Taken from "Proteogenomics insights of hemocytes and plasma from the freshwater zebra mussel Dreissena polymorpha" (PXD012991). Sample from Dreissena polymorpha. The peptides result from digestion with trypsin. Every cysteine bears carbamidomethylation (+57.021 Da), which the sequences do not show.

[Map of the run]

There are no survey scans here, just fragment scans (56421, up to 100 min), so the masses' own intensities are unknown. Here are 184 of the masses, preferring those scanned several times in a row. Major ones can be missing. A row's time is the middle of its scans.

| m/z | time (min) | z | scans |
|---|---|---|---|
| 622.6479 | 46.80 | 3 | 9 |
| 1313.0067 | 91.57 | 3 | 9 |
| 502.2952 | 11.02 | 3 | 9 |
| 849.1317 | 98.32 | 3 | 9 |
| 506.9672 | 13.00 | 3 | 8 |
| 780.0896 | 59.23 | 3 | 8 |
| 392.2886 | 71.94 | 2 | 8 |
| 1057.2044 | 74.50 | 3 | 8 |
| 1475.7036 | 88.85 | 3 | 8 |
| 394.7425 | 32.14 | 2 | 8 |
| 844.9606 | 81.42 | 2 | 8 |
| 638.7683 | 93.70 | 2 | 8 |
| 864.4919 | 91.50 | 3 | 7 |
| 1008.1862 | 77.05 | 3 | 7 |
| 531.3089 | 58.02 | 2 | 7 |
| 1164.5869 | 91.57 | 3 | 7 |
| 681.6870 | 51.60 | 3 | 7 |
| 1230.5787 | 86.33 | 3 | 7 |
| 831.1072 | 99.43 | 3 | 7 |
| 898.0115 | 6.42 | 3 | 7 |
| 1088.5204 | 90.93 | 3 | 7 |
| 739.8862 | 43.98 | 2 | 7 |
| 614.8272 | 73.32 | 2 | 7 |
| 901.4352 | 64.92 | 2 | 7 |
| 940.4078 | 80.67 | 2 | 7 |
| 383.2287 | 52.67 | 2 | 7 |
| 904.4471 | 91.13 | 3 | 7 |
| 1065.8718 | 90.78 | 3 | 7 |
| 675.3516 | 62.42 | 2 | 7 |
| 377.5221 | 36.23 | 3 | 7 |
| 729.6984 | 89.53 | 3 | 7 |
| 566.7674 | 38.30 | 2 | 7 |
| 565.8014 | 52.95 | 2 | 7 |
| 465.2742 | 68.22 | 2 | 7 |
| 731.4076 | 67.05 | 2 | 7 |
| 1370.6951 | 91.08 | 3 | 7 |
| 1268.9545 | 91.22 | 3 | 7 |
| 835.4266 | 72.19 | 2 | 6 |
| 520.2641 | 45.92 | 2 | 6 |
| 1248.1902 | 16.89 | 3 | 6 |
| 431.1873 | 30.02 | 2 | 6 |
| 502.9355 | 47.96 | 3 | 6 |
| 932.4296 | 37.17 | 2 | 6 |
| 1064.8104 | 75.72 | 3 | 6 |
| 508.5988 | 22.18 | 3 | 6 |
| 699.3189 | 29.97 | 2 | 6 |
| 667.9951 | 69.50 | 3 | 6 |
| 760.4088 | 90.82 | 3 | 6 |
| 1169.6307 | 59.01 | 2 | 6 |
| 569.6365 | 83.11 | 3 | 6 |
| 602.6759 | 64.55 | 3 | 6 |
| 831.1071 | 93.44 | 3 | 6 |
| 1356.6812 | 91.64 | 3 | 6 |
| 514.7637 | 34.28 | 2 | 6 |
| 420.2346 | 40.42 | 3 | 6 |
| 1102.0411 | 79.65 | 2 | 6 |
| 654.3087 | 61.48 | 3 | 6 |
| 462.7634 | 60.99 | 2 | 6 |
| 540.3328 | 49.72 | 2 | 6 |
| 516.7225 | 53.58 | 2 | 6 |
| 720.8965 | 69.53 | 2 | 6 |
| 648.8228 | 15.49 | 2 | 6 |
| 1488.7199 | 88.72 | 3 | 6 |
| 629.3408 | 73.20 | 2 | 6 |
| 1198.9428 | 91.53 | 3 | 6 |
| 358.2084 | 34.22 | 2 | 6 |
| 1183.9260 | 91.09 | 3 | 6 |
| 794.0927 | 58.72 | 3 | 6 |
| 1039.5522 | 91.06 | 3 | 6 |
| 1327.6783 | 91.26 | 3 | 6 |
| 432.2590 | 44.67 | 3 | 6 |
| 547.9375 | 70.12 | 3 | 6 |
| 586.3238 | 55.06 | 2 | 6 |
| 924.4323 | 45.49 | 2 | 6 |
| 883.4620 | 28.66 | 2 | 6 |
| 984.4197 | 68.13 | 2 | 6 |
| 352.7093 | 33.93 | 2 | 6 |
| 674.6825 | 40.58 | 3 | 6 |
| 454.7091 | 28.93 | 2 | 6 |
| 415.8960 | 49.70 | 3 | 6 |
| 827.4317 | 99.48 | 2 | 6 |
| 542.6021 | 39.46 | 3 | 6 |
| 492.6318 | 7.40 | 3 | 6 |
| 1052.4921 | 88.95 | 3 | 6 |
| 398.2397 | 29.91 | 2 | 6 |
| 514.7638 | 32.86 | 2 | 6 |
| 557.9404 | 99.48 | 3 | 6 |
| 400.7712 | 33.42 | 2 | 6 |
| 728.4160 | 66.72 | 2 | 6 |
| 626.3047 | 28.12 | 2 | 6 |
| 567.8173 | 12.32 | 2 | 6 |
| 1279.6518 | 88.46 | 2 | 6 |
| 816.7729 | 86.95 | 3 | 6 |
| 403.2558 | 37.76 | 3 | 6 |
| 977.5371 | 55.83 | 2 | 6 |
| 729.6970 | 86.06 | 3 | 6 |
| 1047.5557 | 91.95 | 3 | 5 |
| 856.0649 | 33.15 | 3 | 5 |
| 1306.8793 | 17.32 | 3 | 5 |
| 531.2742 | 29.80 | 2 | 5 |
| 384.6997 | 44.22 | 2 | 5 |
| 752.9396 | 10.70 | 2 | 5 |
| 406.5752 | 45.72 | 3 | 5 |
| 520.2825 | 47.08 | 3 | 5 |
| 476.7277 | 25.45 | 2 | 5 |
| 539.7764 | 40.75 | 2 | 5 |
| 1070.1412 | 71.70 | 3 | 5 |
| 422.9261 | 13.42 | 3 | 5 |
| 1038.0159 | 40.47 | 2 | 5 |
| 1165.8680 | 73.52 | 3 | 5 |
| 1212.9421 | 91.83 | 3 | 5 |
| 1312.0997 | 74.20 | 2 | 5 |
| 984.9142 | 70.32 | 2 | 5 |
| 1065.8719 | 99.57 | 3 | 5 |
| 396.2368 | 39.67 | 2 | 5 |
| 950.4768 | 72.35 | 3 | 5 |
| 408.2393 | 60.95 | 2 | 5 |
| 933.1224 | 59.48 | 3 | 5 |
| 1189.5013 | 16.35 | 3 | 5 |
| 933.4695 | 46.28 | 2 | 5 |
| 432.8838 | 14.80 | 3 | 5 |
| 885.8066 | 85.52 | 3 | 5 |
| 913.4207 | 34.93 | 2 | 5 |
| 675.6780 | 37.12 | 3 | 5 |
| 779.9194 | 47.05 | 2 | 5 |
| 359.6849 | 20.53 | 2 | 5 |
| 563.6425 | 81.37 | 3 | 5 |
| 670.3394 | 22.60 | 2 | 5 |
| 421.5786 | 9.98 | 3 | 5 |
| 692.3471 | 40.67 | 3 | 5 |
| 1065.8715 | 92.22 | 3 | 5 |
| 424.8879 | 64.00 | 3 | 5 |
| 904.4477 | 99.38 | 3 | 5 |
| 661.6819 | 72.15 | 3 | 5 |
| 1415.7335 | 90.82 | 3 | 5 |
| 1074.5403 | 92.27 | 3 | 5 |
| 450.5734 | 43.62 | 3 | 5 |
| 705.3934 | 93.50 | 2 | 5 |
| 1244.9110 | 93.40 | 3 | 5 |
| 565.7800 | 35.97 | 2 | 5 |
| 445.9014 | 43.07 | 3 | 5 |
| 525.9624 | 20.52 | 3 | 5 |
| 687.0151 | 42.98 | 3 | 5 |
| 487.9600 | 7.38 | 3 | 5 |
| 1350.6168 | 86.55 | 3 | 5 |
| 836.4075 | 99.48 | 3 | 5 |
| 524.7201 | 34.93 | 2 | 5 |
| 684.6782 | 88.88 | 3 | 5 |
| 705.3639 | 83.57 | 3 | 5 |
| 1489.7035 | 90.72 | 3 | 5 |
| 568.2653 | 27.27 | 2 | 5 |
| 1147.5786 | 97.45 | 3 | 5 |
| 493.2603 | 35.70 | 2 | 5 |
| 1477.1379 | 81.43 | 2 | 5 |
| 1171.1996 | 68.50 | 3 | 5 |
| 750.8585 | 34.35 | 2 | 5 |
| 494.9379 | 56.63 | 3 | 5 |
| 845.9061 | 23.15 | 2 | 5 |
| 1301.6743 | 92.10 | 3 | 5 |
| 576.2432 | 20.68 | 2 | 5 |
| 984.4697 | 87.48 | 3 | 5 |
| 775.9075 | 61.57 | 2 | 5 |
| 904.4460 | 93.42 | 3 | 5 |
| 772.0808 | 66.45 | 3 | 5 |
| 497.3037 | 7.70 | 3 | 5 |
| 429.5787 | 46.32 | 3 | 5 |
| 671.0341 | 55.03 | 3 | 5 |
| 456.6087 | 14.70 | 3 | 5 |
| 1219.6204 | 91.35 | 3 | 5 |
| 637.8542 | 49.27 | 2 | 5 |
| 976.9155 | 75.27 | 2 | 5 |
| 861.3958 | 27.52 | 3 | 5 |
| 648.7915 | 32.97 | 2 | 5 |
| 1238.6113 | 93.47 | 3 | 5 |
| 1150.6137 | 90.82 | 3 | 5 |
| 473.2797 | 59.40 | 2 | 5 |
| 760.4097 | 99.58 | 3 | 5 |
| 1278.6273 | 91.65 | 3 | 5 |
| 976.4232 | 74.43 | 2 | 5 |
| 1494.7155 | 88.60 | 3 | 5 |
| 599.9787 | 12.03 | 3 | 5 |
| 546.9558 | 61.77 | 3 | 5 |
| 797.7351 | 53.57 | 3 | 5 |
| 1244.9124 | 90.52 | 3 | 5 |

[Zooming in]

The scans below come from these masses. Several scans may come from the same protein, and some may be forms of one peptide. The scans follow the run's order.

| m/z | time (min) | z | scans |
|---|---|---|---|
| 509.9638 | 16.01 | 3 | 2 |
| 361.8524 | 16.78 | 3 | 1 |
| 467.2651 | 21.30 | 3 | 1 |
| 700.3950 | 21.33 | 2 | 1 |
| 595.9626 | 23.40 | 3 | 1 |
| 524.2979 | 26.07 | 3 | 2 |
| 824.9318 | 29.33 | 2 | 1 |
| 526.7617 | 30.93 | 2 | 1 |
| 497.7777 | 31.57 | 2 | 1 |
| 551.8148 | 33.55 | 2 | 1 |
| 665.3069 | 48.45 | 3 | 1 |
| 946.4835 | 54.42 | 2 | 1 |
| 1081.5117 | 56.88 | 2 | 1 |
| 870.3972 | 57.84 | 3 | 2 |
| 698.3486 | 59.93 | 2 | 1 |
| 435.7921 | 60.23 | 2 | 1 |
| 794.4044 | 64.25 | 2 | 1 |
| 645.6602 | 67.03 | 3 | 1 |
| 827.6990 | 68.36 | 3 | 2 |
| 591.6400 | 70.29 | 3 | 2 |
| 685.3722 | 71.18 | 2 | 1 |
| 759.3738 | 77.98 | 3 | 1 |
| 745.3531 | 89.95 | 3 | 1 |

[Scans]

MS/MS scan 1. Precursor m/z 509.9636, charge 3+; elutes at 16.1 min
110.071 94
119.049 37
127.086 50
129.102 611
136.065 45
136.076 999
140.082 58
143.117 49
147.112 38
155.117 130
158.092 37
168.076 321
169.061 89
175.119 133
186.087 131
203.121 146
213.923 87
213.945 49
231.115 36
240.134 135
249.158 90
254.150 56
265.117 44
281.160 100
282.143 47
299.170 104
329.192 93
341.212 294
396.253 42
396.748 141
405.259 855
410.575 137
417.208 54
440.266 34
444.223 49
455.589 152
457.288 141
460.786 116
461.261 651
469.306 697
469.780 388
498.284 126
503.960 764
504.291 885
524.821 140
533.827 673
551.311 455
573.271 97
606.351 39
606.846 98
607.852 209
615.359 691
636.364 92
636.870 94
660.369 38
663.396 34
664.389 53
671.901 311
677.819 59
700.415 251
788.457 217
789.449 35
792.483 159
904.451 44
Match: QGLYEKPVRPGRK
Match probability: 99%
Next best: none in contention
Protein: 40S ribosomal protein S24 (DPMN_024520, A0A9D4RCD6)
Fragment annotation: y1-H2O 129.10; imm(Y) 136.08; y1 147.11; a2 158.09; b2-H2O 168.08; b2-NH3 169.06; b2 186.09; b3-H2O 281.16; b3-NH3 282.14; b3 299.17; y7-NH3++ 396.75; y7++ 405.26; y10+++ 410.58; b4-H2O 444.22; y4 457.29; y8++ 469.31; precursor-H2O+++ 503.96; precursor-NH3+++ 504.29; y9-H2O++ 524.82; y9++ 533.83; b5-H2O 573.27; y10-H2O++ 606.35; y10-NH3++ 606.85; y10++ 615.36; y11++ 671.90; y12++ 700.42; y7-NH3 792.48

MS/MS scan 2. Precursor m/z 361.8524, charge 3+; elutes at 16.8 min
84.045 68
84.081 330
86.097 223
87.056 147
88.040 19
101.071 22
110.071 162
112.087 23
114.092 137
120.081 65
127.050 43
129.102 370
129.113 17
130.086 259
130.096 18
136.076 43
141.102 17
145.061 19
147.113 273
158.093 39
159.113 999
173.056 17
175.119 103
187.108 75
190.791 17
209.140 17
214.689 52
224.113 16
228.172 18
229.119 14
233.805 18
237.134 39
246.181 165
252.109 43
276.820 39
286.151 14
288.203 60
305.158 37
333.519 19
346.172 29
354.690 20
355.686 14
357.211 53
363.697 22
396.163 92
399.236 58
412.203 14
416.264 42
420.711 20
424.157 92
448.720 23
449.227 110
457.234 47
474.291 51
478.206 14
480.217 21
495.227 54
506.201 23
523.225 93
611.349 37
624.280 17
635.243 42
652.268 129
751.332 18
Match: SVGDNHVEVK
Match probability: 99%
Next best: none in contention
Protein: Ig-like domain-containing protein (DPMN_062585, A0A9D4HJH1)
Fragment annotation: imm(E-H2O) 84.05; imm(K-NH3) 84.08; imm(N) 87.06; imm(D) 88.04; imm(H) 110.07; y1-H2O 129.10; y1-NH3 130.09; internal GD-CO 145.06; y1 147.11; a2 159.11; internal GD 173.06; b2 187.11; internal HV-CO 209.14; internal NH-CO 224.11; y2-H2O 228.17; internal VE 229.12; internal HV 237.13; y2 246.18; internal NH 252.11; y6-NH3++ 354.69; y3-H2O 357.21; y7-NH3++ 412.20; y7++ 420.71; internal GDNH 424.16; y8++ 449.23; y4 474.29; internal NHVE 480.22; y5 611.35

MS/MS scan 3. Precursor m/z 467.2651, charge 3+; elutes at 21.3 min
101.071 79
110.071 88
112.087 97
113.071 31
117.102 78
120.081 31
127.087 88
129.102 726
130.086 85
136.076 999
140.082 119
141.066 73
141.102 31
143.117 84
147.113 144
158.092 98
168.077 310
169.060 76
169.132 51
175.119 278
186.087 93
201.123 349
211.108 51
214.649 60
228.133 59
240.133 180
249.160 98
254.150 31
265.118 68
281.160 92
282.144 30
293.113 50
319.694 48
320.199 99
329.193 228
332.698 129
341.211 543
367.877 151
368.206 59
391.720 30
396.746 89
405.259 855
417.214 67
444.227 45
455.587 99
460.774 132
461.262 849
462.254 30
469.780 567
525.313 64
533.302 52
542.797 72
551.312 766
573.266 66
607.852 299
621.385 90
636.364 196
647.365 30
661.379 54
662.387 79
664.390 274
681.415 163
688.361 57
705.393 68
Against scan 1, the neutral mass is about 128.10 Da lighter. The peaks in common include that scan's b2. Shifted by that mass, divided by the ion's charge: that scan's y4 to 329.19 (y3 here), y7++ to 341.21 (y6++ here), y8++ to 405.26 (y7++ here), y9++ to 469.78 (y8++ here), y10++ to 551.31 (y9++ here).
Match: QGLYEKPVRPGR
Match probability: 99%
Next best: none in contention
Protein: 40S ribosomal protein S24 (DPMN_024520, A0A9D4RCD6)
Fragment annotation: a1 101.07; imm(R-NH3) 112.09; imm(Y) 136.08; a2 158.09; b2-H2O 168.08; b2-NH3 169.06; y1 175.12; b2 186.09; internal YE-CO 265.12; b3-H2O 281.16; b3-NH3 282.14; internal YE 293.11; y3 329.19; y6-NH3++ 332.70; y6++ 341.21; y9+++ 367.88; y7-NH3++ 396.75; y7++ 405.26; b4-H2O 444.23; y8-H2O++ 460.77; precursor-H2O+++ 461.26; y8++ 469.78; y9-NH3++ 542.80; y9++ 551.31; b5-H2O 573.27; y10++ 607.85; y11++ 636.36; y6-NH3 664.39; y6 681.42

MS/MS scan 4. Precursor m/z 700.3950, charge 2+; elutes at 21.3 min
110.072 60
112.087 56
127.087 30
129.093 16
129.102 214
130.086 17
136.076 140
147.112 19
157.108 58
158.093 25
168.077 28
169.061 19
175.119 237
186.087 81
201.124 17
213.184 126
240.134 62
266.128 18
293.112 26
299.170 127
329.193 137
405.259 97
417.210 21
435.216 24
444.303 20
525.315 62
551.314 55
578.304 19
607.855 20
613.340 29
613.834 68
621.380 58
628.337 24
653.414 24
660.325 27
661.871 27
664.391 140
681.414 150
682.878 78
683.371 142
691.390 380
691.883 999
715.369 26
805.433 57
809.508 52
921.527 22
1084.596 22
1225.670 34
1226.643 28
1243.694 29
The same neutral mass as scan 3, at another charge and at about the same time. Shared peaks include scan 3's b2, y1, y3, y6, y7++, y9++ and y10++.
Match: QGLYEKPVRPGR
Match probability: 98%
Next best: none in contention
Protein: 40S ribosomal protein S24 (DPMN_024520, A0A9D4RCD6)
Fragment annotation: imm(R-NH3) 112.09; imm(Y) 136.08; y1-H2O 157.11; a2 158.09; b2-H2O 168.08; b2-NH3 169.06; y1 175.12; b2 186.09; internal YE 293.11; b3 299.17; y3 329.19; y7++ 405.26; y9++ 551.31; y10++ 607.86; b11++ 613.34; y6-NH3 664.39; y6 681.41; precursor-H2O++ 691.39; precursor-NH3++ 691.88; y7 809.51; y8-NH3 921.53; y9-NH3 1084.60; b11 1225.67

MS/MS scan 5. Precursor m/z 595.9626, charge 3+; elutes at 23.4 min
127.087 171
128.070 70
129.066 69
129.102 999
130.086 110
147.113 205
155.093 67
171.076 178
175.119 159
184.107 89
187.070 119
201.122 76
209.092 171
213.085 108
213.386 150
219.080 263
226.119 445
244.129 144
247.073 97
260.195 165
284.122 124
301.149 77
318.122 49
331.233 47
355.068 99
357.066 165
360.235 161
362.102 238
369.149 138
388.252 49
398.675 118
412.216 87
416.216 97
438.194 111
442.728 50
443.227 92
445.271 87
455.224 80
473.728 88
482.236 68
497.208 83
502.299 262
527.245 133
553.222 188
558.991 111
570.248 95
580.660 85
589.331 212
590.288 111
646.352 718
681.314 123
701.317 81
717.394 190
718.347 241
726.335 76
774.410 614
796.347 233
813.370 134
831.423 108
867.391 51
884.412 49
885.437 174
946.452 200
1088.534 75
Match: DKPDAK[Carbamyl]DAQGAGSGGGALK
Match probability: 90%
Next best: none in contention
Protein: RRM domain-containing protein (DPMN_128758, A0A9D4H026)
Fragment annotation: internal GA 129.07; y1-H2O 129.10; y1-NH3 130.09; y1 147.11; internal DA 187.07; internal PD 213.09; b2-H2O 226.12; b2 244.13; y2 260.20; internal PDA 284.12; y3 331.23; y4 388.25; b7-NH3++ 398.68; internal KPDA 412.22; b4-H2O 438.19; y11-H2O++ 442.73; y11-NH3++ 443.23; y5 445.27; internal PDAK[Carbamyl] 455.22; y6 502.30; b5 527.25; internal PDAK[Carbamyl]D 570.25; y7 589.33; precursor-NH3+++ 590.29; y8 646.35; b6-NH3 681.31; y9 717.39; y10 774.41; b7-NH3 796.35; b7 813.37; b8-NH3 867.39; b8 884.41; y11-NH3 885.44; y13 1088.53

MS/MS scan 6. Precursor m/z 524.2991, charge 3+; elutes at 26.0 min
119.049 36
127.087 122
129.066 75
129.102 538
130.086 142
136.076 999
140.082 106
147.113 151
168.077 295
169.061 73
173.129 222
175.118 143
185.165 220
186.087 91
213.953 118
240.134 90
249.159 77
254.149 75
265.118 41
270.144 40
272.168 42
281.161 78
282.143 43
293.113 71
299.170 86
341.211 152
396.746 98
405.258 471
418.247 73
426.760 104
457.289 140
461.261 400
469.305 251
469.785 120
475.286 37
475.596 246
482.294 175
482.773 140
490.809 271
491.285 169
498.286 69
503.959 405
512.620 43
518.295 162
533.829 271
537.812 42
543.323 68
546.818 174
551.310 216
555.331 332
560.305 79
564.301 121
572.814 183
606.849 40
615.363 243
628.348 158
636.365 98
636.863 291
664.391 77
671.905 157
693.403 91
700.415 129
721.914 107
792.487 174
Compared with scan 1, this peptide measures about 43.01 Da heavier. The peaks in common include scan 1's b2, b3, y1, y4 and y7++. Shifted by that mass, divided by the ion's charge: scan 1's y8++ to 490.81, y9++ to 555.33, y10++ to 636.86, y11++ to 693.40, y12++ to 721.91.
Match: QGLYEK[Carbamyl]PVRPGRK
Match probability: 90%
Next best: none in contention
Protein: 40S ribosomal protein S24 (DPMN_024520, A0A9D4RCD6)
Fragment annotation: y1-H2O 129.10; y1-NH3 130.09; imm(Y) 136.08; y1 147.11; b2-H2O 168.08; b2-NH3 169.06; b2 186.09; internal YE-CO 265.12; b3-H2O 281.16; b3-NH3 282.14; internal YE 293.11; b3 299.17; y7-NH3++ 396.75; y7++ 405.26; y4 457.29; y8-NH3++ 482.29; y8++ 490.81; precursor-H2O+++ 518.30; y9-NH3++ 546.82; y9++ 555.33; y10-NH3++ 628.35; y10++ 636.86; y11++ 693.40; y12++ 721.91; y7-NH3 792.49

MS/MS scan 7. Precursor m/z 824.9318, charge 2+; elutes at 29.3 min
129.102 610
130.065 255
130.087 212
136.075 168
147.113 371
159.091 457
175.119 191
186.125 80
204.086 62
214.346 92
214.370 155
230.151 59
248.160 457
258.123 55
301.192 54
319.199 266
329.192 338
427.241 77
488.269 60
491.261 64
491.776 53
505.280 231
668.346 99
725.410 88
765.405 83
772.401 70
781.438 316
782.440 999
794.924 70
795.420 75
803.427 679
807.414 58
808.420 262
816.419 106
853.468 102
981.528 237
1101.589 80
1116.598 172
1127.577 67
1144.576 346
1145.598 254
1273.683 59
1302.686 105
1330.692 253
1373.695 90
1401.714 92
Match: RATPK[Carbamyl]QQQYWATK
Match probability: 90%
Next best: none in contention
Protein: RRM domain-containing protein (DPMN_128758, A0A9D4H026)
Fragment annotation: y1-H2O 129.10; y1-NH3 130.09; imm(Y) 136.08; y1 147.11; imm(W) 159.09; y2-H2O 230.15; y2 248.16; internal WA 258.12; a3 301.19; y3 319.20; b3 329.19; b7++ 427.24; b8++ 491.26; y4 505.28; y5 668.35; b6 725.41; precursor-NH3++ 816.42; b7 853.47; b8 981.53; a9 1116.60; b9-NH3 1127.58; b9 1144.58; y10-H2O 1302.69; b10 1330.69; b11 1401.71

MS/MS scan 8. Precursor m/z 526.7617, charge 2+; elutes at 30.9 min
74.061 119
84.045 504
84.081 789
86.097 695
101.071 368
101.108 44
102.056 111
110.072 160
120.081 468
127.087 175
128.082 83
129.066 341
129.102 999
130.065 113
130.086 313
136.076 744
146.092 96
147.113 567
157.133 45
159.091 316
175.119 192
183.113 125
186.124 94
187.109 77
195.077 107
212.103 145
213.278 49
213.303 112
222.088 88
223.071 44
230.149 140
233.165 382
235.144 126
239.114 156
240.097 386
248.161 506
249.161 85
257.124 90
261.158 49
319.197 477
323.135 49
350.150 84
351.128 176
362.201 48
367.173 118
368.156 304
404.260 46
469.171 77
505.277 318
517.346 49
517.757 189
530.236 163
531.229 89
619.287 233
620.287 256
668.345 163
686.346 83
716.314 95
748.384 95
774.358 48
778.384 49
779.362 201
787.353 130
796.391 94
Relative to scan 7, the neutral mass is about 596.34 Da lighter. Shared peaks include scan 7's y1, y2, y3, y4 and y5. Shifted by that mass: scan 7's b7 to 257.12 (b2 here).
Match: QQQYWATK
Match probability: 99%
Next best: none in contention
Protein: RRM domain-containing protein (DPMN_128758, A0A9D4H026)
Fragment annotation: imm(T) 74.06; imm(Q-NH3) 84.05; imm(K-NH3) 84.08; a1 101.07; imm(K) 101.11; y1-H2O 129.10; y1-NH3 130.09; imm(Y) 136.08; y1 147.11; imm(W) 159.09; y2-H2O 230.15; b2-H2O 239.11; b2-NH3 240.10; y2 248.16; b2 257.12; y3 319.20; internal YW 350.15; b3-H2O 367.17; b3-NH3 368.16; y4 505.28; precursor-H2O++ 517.76; b4-H2O 530.24; y5 668.35; b5-H2O 716.31; y6-H2O 778.38; b6-H2O 787.35; y6 796.39

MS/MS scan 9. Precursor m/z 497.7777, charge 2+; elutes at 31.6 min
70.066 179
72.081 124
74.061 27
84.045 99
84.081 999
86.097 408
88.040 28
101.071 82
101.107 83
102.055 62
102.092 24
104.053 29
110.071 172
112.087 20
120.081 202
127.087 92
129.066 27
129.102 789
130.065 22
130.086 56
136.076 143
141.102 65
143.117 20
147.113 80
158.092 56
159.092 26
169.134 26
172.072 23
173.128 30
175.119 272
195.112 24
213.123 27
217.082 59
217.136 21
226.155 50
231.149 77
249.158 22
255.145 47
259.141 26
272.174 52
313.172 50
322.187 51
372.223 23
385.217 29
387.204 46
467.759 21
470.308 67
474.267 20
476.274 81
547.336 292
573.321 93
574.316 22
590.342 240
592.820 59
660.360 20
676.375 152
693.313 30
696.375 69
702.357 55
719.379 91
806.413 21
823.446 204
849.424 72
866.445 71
Match: KFEPK[Carbamyl]FR
Match probability: 85%
Next best: none in contention
Protein: 40S ribosomal protein S24 (DPMN_024520, A0A9D4RCD6)
Fragment annotation: imm(P) 70.07; imm(E-H2O) 84.05; imm(K-NH3) 84.08; a1 101.11; imm(E) 102.06; imm(R-NH3) 112.09; imm(F) 120.08; y1-NH3 158.09; y1 175.12; b2-NH3 259.14; y2 322.19; b3-H2O 387.20; y4-NH3 573.32; y4 590.34; y5-NH3 702.36; y5 719.38; y6-NH3 849.42; y6 866.45

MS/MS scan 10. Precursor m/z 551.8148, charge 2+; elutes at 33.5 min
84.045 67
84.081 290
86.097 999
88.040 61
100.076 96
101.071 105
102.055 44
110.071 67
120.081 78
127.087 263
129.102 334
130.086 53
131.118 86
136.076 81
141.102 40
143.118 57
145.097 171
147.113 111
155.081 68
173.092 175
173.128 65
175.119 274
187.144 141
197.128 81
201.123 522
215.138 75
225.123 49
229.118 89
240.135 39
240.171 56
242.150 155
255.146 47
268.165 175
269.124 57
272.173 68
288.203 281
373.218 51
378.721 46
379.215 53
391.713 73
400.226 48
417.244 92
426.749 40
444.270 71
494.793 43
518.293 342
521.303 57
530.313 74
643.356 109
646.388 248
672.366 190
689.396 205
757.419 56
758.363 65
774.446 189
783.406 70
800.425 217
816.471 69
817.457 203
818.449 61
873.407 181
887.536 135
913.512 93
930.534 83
Match: ATLQK[Carbamyl]TEIR
Match probability: 90%
Next best: none in contention
Protein: 40S ribosomal protein S24 (DPMN_024520, A0A9D4RCD6)
Fragment annotation: imm(E-H2O) 84.05; imm(L/I) 86.10; imm(Q) 101.07; imm(E) 102.06; a2 145.10; b2-H2O 155.08; b2 173.09; y1 175.12; internal TL-CO 187.14; internal TL-H2O 197.13; internal TL 215.14; internal LQ 242.15; b3-H2O 268.17; y2 288.20; y3 417.24; y4 518.29; y5-NH3 672.37; y5 689.40; y6-NH3 800.43; y6 817.46; y7-NH3 913.51; y7 930.53

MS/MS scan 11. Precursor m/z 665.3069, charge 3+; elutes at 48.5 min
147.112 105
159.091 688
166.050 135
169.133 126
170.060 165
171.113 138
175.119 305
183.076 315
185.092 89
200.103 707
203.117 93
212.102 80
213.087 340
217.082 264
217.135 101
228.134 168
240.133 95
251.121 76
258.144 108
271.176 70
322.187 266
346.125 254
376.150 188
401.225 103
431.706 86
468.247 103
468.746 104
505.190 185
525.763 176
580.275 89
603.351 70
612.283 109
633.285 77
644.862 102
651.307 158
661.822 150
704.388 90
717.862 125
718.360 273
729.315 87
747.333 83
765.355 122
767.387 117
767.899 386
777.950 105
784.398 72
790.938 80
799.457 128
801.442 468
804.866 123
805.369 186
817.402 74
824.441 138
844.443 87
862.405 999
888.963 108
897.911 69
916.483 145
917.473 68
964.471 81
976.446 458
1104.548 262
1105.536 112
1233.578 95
Match: AQWPDYEKNPNAEEFR
Match probability: 99%
Next best: none in contention
Protein: RRM domain-containing protein (DPMN_128758, A0A9D4H026)
Fragment annotation: imm(W) 159.09; y1 175.12; b2-NH3 183.08; internal PD-CO 185.09; b2 200.10; internal NP 212.10; internal PD 213.09; internal EK-H2O 240.13; internal EK 258.14; y2 322.19; internal PDY 376.15; y7++ 431.71; internal PDYE 505.19; y4 580.28; internal PDYEK 633.29; y5 651.31; y6-H2O 747.33; y6 765.36; y13++ 804.87; y13++ 13C 805.37; y7 862.41; y14++ 897.91; y8 976.45; y9 1104.55; y10 1233.58

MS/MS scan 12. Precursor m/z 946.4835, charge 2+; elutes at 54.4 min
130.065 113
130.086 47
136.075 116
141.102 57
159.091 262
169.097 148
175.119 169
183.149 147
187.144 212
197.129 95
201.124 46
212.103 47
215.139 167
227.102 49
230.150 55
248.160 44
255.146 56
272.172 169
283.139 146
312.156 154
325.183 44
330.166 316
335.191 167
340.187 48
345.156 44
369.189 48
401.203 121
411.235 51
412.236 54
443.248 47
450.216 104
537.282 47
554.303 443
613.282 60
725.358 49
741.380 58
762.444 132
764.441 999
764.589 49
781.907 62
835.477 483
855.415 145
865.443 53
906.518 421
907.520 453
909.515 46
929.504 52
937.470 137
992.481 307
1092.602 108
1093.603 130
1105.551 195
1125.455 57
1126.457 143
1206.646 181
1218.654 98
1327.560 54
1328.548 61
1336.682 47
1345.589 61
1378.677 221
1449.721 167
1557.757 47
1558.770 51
Match: ITDIACLLHNKYDSTK
Match probability: 99%
Next best: none in contention
Protein: Peptidase A1 domain-containing protein (DPMN_011432, A0A9D4S1U7)
Fragment annotation: y1-NH3 130.09; imm(Y) 136.08; a2 187.14; b2-H2O 197.13; b2 215.14; y2-H2O 230.15; y2 248.16; b3-H2O 312.16; b3 330.17; y3 335.19; internal IAC 345.16; internal TDIA 401.20; b4 443.25; y4 450.22; y5 613.28; y12++ 725.36; y6 741.38; y13++ 781.91; y7 855.42; precursor-H2O++ 937.47; y8 992.48; y9 1105.55; y10 1218.65; y11 1378.68; y12 1449.72; b13 1557.76; b13 13C 1558.77

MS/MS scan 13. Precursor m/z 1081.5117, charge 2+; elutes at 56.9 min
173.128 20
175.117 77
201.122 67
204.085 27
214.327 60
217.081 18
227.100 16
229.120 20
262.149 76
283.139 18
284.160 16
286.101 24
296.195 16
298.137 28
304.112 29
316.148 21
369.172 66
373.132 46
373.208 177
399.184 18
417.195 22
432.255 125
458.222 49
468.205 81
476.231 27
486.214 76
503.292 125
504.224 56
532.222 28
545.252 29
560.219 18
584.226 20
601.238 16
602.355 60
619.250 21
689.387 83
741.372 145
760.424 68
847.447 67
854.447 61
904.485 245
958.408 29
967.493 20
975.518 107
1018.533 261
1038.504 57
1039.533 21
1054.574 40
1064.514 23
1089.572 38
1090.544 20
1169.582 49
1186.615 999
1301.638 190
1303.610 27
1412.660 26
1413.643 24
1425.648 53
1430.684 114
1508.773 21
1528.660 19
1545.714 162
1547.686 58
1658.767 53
Match: ISTDSLDEDPNAGSASVAGLSR
Match probability: 99%
Next best: none in contention
Protein: Uncharacterized protein (DPMN_163810, A0A9D4ETZ5)
Fragment annotation: a2 173.13; y1 175.12; b2 201.12; internal TD 217.08; y2 262.15; internal PNA 283.14; b3-H2O 284.16; internal STD-H2O 286.10; internal DSL-H2O 298.14; internal STD 304.11; internal DSL 316.15; b4-H2O 399.18; b4 417.20; y4 432.26; a5 476.23; b5-H2O 486.21; y5 503.29; b5 504.22; y6 602.36; y7 689.39; y8 760.42; y9 847.45; y10 904.49; b9-H2O 958.41; y11 975.52; y12 1089.57; y13-NH3 1169.58; y13 1186.62; y14 1301.64; y15-H2O 1412.66; y15-NH3 1413.64; y15 1430.68; y16-NH3 1528.66; y16 1545.71; y17 1658.77

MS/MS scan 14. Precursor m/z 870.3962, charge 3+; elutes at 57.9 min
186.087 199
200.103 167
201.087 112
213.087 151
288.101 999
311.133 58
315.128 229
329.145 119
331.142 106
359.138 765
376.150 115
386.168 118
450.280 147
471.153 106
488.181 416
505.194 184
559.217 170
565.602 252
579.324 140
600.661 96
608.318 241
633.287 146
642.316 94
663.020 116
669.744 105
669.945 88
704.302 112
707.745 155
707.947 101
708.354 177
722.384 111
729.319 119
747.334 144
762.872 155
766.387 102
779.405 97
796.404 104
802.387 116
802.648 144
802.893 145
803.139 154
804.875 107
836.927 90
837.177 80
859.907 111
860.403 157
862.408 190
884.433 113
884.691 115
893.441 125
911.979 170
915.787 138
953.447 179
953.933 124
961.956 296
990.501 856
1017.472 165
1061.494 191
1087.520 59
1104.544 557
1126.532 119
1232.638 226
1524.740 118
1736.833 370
Match: [Acetyl]-MNAEAQWPDYEKNPNAEEFRK
Match probability: 99%
Next best: none in contention
Protein: RRM domain-containing protein (DPMN_128758, A0A9D4H026)
Fragment annotation: internal NA 186.09; internal AQ 200.10; internal AE 201.09; internal PD 213.09; b2 288.10; internal EAQ-H2O 311.13; internal NAE 315.13; internal EAQ 329.15; a3 331.14; b3 359.14; internal PDY 376.15; internal NAEA 386.17; y3 450.28; b4-NH3 471.15; b4 488.18; internal PDYE 505.19; b5 559.22; y4 579.32; internal PDYEK 633.29; internal PDYEKN 747.33; y12++ 762.87; y6 779.41; y14-H2O++ 859.91; y14-NH3++ 860.40; y7 893.44; y15-NH3++ 953.45; y15++ 961.96; y8 990.50; y16-NH3++ 1017.47; y17++ 1061.49; y9-NH3 1087.52; y9 1104.54; y10 1232.64; y12 1524.74; y14 1736.83

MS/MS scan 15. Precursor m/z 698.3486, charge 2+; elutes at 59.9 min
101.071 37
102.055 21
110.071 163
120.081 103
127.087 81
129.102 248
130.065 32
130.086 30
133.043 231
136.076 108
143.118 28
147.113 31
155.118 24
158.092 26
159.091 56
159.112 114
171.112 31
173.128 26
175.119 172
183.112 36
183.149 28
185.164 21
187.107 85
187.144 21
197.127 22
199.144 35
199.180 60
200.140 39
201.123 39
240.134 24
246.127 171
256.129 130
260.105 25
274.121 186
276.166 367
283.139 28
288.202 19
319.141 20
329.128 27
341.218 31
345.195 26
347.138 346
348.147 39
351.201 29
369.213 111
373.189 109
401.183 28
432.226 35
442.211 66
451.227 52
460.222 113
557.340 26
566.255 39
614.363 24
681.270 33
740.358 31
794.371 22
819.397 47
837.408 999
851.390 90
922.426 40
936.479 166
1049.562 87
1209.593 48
Match: SVCLVPSYVDTR
Match probability: 99%
Next best: none in contention
Protein: Uncharacterized protein (DPMN_023157, A0A9D4RAG9)
Fragment annotation: imm(C(cam)) 133.04; imm(Y) 136.08; y1-NH3 158.09; a2 159.11; y1 175.12; b2 187.11; internal VP 197.13; internal CL-CO 246.13; internal VC 260.11; internal CL 274.12; y2 276.17; a3 319.14; b3-H2O 329.13; b3 347.14; internal VCL 373.19; a4 432.23; b4-H2O 442.21; b4 460.22; y6 740.36; y7-H2O 819.40; y7 837.41; y8 936.48; y9 1049.56; y10 1209.59

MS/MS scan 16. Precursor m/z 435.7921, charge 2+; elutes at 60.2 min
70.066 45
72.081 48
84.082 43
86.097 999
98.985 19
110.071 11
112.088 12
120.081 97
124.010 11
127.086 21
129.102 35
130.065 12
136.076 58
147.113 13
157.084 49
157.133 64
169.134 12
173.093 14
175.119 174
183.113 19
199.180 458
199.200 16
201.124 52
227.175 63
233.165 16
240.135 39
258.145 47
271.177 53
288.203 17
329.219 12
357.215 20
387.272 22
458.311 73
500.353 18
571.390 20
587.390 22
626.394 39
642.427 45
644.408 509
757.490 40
Match: LIGSLVLR
Match probability: 99%
Next best: none in contention
Protein: Cadherin domain-containing protein (DPMN_036535, A0A9D4MB22)
Fragment annotation: imm(V) 72.08; imm(L/I) 86.10; imm(R-NH3) 112.09; y1 175.12; internal SL-H2O 183.11; a2 199.18; internal SL 201.12; b2 227.18; internal IGS-H2O 240.14; internal IGS 258.15; y2-NH3 271.18; y2 288.20; internal GSLV 357.22; y3 387.27; y4 500.35; y5 587.39; y6-H2O 626.39; y6 644.41; y7 757.49

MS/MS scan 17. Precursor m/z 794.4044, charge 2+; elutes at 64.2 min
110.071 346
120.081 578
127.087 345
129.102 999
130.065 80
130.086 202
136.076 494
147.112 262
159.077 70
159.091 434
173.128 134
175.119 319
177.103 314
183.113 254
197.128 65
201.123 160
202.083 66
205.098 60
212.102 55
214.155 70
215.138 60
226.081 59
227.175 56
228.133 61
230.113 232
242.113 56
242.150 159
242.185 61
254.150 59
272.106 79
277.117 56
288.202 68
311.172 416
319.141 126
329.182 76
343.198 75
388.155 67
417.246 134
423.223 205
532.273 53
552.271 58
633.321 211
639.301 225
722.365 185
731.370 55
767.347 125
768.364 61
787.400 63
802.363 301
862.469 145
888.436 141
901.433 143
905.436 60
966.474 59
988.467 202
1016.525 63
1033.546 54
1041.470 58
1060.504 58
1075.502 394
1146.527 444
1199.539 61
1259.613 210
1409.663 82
Match: VTQLASSVYSEFEK
Match probability: 90%
Next best: none in contention
Protein: RH1 domain-containing protein (DPMN_107133, A0A9D4K6K6)
Fragment annotation: imm(F) 120.08; y1-H2O 129.10; y1-NH3 130.09; imm(Y) 136.08; y1 147.11; internal AS 159.08; a2 173.13; b2-H2O 183.11; b2 201.12; internal TQ-H2O 212.10; internal QL-CO 214.16; internal TQ 230.11; internal QL 242.15; internal EF 277.12; b3-H2O 311.17; b3 329.18; internal TQL 343.20; y3 423.22; y4 552.27; y5 639.30; y6 802.36; y7 901.43; y8 988.47; y9 1075.50; y10 1146.53; y11 1259.61

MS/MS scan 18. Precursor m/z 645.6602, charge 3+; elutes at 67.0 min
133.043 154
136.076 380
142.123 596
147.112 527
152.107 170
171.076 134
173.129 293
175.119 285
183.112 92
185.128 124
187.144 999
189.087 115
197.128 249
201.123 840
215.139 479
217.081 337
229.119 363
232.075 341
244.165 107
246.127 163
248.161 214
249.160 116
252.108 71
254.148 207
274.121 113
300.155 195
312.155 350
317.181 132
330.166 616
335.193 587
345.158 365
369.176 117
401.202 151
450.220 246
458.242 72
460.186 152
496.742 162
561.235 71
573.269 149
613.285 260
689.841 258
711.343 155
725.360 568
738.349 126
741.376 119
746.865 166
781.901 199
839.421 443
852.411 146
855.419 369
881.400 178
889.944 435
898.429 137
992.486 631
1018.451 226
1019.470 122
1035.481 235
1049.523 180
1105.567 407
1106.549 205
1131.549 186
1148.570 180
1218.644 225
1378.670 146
Match: no reliable match

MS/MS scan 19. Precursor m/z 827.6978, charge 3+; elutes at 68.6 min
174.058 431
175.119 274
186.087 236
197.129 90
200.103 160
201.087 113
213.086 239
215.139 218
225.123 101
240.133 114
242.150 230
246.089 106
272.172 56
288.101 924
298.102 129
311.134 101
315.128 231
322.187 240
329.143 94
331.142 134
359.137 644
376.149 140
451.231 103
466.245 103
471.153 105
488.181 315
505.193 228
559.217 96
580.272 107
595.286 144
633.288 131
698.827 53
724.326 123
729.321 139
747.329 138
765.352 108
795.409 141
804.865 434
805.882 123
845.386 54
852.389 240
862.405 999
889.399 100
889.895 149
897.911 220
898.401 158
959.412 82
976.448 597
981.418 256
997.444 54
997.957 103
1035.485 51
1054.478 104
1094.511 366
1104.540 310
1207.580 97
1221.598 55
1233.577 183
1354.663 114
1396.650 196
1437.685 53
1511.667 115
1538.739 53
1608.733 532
Relative to scan 14, this peptide measures about 128.10 Da lighter. Recurring here: scan 14's b2, b3, b4 and b5. Shifted by that mass: that scan's y3 to 322.19 (y2 here), y4 to 451.23 (y3 here), y7 to 765.35 (y6 here), y8 to 862.41 (y7 here), y9 to 976.45 (y8 here).
Match: [Acetyl]-MNAEAQWPDYEKNPNAEEFR
Match probability: 99%
Next best: none in contention
Protein: RRM domain-containing protein (DPMN_128758, A0A9D4H026)
Fragment annotation: b1 174.06; y1 175.12; internal NA 186.09; internal AQ 200.10; internal AE 201.09; internal PD 213.09; b2 288.10; internal EAQ-H2O 311.13; internal NAE 315.13; y2 322.19; internal EAQ 329.14; a3 331.14; b3 359.14; internal PDY 376.15; y3 451.23; b4-NH3 471.15; b4 488.18; internal PDYE 505.19; b5 559.22; y4 580.27; internal PDYEK 633.29; y11++ 698.83; internal PDYEKN 747.33; y6 765.35; y13++ 804.87; y7-NH3 845.39; y7 862.41; y14-NH3++ 889.40; y14-NH3++ 13C 889.90; y14++ 897.91; y8-NH3 959.41; y8 976.45; y9 1104.54; y10 1233.58; y11 1396.65; y12 1511.67; y13 1608.73
Another precursor seems to contribute: LQQLFNHTM[Oxidation]FILEQEEYQR, charge 3, m/z 828.41; its peaks: b2 242.15; y4 595.29; y5 724.33; y6 852.39; y8 1094.51; y10 1354.66

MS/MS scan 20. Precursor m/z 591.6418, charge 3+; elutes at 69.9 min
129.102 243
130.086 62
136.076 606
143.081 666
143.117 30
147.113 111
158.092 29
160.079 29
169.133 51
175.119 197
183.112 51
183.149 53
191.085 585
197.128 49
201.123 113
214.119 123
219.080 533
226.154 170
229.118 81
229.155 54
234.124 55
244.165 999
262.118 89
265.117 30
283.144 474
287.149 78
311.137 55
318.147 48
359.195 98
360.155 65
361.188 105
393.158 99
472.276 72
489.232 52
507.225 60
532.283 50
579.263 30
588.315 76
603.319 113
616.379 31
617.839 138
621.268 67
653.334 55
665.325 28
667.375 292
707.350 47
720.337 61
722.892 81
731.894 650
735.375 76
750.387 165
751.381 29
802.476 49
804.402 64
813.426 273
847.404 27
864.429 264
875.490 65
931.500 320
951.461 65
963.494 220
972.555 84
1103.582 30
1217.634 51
Match: FYEVFRPVFVENAR
Match probability: 99%
Next best: none in contention
Protein: DnaJ homolog subfamily C member 2 (DPMN_004289, A0A9D4MQJ7)
Fragment annotation: imm(Y) 136.08; y1-NH3 158.09; y1 175.12; a2 283.14; b2 311.14; y4 489.23; y5 588.32; y10++ 617.84; y11++ 667.38; b11++ 707.35; y12-H2O++ 722.89; y12++ 731.89; y6 735.38; y13++ 813.43; y8 931.50; y10-NH3 1217.63
Another precursor seems to contribute: SMVNFMLDPK, charge 2, m/z 591.29; its peaks: y1 147.11; b2 219.08; y2 244.17; b3 318.15; y3 359.20; y4 472.28; b5 579.26; y5 603.32; y6 750.39; y7 864.43; y8 963.49

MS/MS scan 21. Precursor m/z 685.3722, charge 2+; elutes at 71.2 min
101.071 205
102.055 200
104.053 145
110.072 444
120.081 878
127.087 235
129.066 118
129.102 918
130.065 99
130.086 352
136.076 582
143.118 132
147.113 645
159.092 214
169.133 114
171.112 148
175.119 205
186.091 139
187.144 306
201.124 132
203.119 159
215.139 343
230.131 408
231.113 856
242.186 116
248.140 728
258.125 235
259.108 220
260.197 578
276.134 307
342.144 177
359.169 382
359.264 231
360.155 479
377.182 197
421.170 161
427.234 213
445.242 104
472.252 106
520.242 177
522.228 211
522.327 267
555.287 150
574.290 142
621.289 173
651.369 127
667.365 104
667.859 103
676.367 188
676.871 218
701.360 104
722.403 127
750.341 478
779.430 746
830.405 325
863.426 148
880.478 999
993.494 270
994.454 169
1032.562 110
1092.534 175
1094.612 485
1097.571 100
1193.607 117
Match: QFTLTGAEYVLK
Match probability: 99%
Next best: none in contention
Protein: Peptidase A1 domain-containing protein (DPMN_011432, A0A9D4S1U7)
Fragment annotation: a1 101.07; imm(E) 102.06; imm(F) 120.08; internal GA 129.07; y1-H2O 129.10; y1-NH3 130.09; imm(Y) 136.08; y1 147.11; internal TL-CO 187.14; internal TL 215.14; y2-H2O 242.19; a2 248.14; b2-H2O 258.13; b2-NH3 259.11; y2 260.20; b2 276.13; b3-H2O 359.17; y3 359.26; b3-NH3 360.16; b3 377.18; internal GAEY 421.17; b4-H2O 472.25; y4 522.33; b5-NH3 574.29; y5 651.37; precursor-H2O++ 676.37; precursor-H2O++ 13C 676.87; b7-H2O 701.36; y6 722.40; y7 779.43; b8-H2O 830.41; y8 880.48; b9-NH3 994.45; b10-H2O 1092.53; y10 1094.61

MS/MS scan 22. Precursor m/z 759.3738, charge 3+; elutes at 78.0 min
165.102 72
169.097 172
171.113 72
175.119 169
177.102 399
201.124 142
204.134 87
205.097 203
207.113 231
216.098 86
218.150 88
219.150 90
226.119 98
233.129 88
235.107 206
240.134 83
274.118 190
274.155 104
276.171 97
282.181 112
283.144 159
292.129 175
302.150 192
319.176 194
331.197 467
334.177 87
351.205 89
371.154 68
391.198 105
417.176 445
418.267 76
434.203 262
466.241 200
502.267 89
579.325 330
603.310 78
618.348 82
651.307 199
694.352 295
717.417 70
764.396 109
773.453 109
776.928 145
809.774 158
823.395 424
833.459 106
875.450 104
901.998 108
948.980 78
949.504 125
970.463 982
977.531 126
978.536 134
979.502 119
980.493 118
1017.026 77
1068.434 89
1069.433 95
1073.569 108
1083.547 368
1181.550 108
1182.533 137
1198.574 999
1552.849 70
Match: YFTFEHNELLSQLGDQFGK with an M+3 precursor
Match probability: 70%
Next best: none in contention
Protein: Glycosyl hydrolase family 31 C-terminal domain-containing protein (DPMN_094358, A0A9D4L5C8), if the peptide is right
Fragment annotation: y2 204.13; y4++ 240.13; a2 283.14; y3-NH3 334.18; y3 351.21; y6 651.31; y7 764.40; y9 979.50; b8 1068.43; b8 13C 1069.43; b9 1181.55

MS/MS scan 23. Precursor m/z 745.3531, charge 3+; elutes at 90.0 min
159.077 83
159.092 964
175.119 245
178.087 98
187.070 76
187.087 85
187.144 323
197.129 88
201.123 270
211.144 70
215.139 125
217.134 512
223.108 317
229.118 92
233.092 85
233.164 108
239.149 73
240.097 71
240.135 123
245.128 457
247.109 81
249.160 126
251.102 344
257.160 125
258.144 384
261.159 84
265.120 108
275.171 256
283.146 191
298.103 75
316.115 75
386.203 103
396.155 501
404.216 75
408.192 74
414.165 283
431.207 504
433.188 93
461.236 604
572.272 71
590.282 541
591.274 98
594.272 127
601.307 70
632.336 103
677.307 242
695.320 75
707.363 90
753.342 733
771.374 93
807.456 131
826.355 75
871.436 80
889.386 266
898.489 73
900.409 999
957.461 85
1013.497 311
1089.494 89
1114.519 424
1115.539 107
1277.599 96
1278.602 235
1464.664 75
Match: YSYLPFWYTLFYEGEQK
Match probability: 99%
Next best: none in contention
Protein: Glycosyl hydrolase family 31 C-terminal domain-containing protein (DPMN_094358, A0A9D4L5C8)
Fragment annotation: internal EG-CO 159.08; imm(W) 159.09; internal EG 187.07; internal TL-CO 187.14; internal TL-H2O 197.13; internal LP 211.14; internal TL 215.14; internal PF-CO 217.13; a2 223.11; b2-H2O 233.09; internal LF-CO 233.16; internal PF 245.13; internal YT-H2O 247.11; b2 251.10; y2-H2O 257.16; y2-NH3 258.14; internal LF 261.16; internal YT 265.12; y2 275.17; internal EGE-H2O 298.10; internal EGE 316.12; y3-H2O 386.20; b3-H2O 396.16; y3 404.22; b3 414.17; internal PFW 431.21; y4 461.24; y5-H2O 572.27; y5 590.28; internal PFWY 594.27; internal PFWYT 695.32; y6 753.34; b6 771.37; y7 900.41; b7 957.46; y8 1013.50; y10 1277.60

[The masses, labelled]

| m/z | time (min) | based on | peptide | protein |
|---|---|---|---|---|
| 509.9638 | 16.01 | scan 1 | QGLYEKPVRPGRK | 40S ribosomal protein S24 (A0A9D4RCD6) |
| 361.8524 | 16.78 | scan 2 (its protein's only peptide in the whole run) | SVGDNHVEVK | Ig-like domain-containing protein (A0A9D4HJH1) (rests on one peptide) |
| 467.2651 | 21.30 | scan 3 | QGLYEKPVRPGR | 40S ribosomal protein S24 (A0A9D4RCD6) |
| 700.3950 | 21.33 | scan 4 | QGLYEKPVRPGR | 40S ribosomal protein S24 (A0A9D4RCD6) |
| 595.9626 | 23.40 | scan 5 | DKPDAK[Carbamyl]DAQGAGSGGGALK | RRM domain-containing protein (A0A9D4H026) |
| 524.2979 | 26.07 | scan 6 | QGLYEK[Carbamyl]PVRPGRK | 40S ribosomal protein S24 (A0A9D4RCD6) |
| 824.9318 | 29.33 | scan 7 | RATPK[Carbamyl]QQQYWATK | RRM domain-containing protein (A0A9D4H026) |
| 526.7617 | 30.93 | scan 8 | QQQYWATK | RRM domain-containing protein (A0A9D4H026) |
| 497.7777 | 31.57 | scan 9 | KFEPK[Carbamyl]FR | 40S ribosomal protein S24 (A0A9D4RCD6) |
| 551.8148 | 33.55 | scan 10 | ATLQK[Carbamyl]TEIR | 40S ribosomal protein S24 (A0A9D4RCD6) |
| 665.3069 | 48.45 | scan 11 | AQWPDYEKNPNAEEFR | RRM domain-containing protein (A0A9D4H026) |
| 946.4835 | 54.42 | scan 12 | ITDIACLLHNKYDSTK | Peptidase A1 domain-containing protein (A0A9D4S1U7) |
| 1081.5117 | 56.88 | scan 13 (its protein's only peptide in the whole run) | ISTDSLDEDPNAGSASVAGLSR | Uncharacterized protein (A0A9D4ETZ5) (rests on one peptide) |
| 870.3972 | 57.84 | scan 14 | [Acetyl]-MNAEAQWPDYEKNPNAEEFRK | RRM domain-containing protein (A0A9D4H026) |
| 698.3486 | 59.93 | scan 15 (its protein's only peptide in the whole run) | SVCLVPSYVDTR | Uncharacterized protein (A0A9D4RAG9) (rests on one peptide) |
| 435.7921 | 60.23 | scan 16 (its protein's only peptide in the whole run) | LIGSLVLR | Cadherin domain-containing protein (A0A9D4MB22) (rests on one peptide) |
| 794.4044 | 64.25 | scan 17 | VTQLASSVYSEFEK | RH1 domain-containing protein (A0A9D4K6K6) |
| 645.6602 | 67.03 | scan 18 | unknown | - |
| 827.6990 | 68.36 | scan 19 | [Acetyl]-MNAEAQWPDYEKNPNAEEFR | RRM domain-containing protein (A0A9D4H026) |
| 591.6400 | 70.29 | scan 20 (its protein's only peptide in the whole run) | FYEVFRPVFVENAR | DnaJ homolog subfamily C member 2 (A0A9D4MQJ7) (rests on one peptide) |
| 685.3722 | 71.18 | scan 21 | QFTLTGAEYVLK | Peptidase A1 domain-containing protein (A0A9D4S1U7) |
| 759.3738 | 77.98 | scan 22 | YFTFEHNELLSQLGDQFGK with an M+3 precursor (uncertain) | Glycosyl hydrolase family 31 C-terminal domain-containing protein (A0A9D4L5C8), if the peptide is right |
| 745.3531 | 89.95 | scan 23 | YSYLPFWYTLFYEGEQK | Glycosyl hydrolase family 31 C-terminal domain-containing protein (A0A9D4L5C8) |

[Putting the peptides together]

- Scans 1, 3, 4, 6, 9 and 10: 4 peptides of 40S ribosomal protein S24 (DPMN_024520, A0A9D4RCD6). These scans cover residues 34-42, 85-91 and 95-107 of its 135 residues.
- Scans 5, 7, 8, 11, 14 and 19: 6 peptides of RRM domain-containing protein (DPMN_128758, A0A9D4H026). These scans cover residues 1-21, 95-107 and 145-163 of its 279 residues.
- Scans 12 and 21: 2 peptides of Peptidase A1 domain-containing protein (DPMN_011432, A0A9D4S1U7). These scans cover residues 103-118 and 325-336 of its 418 residues.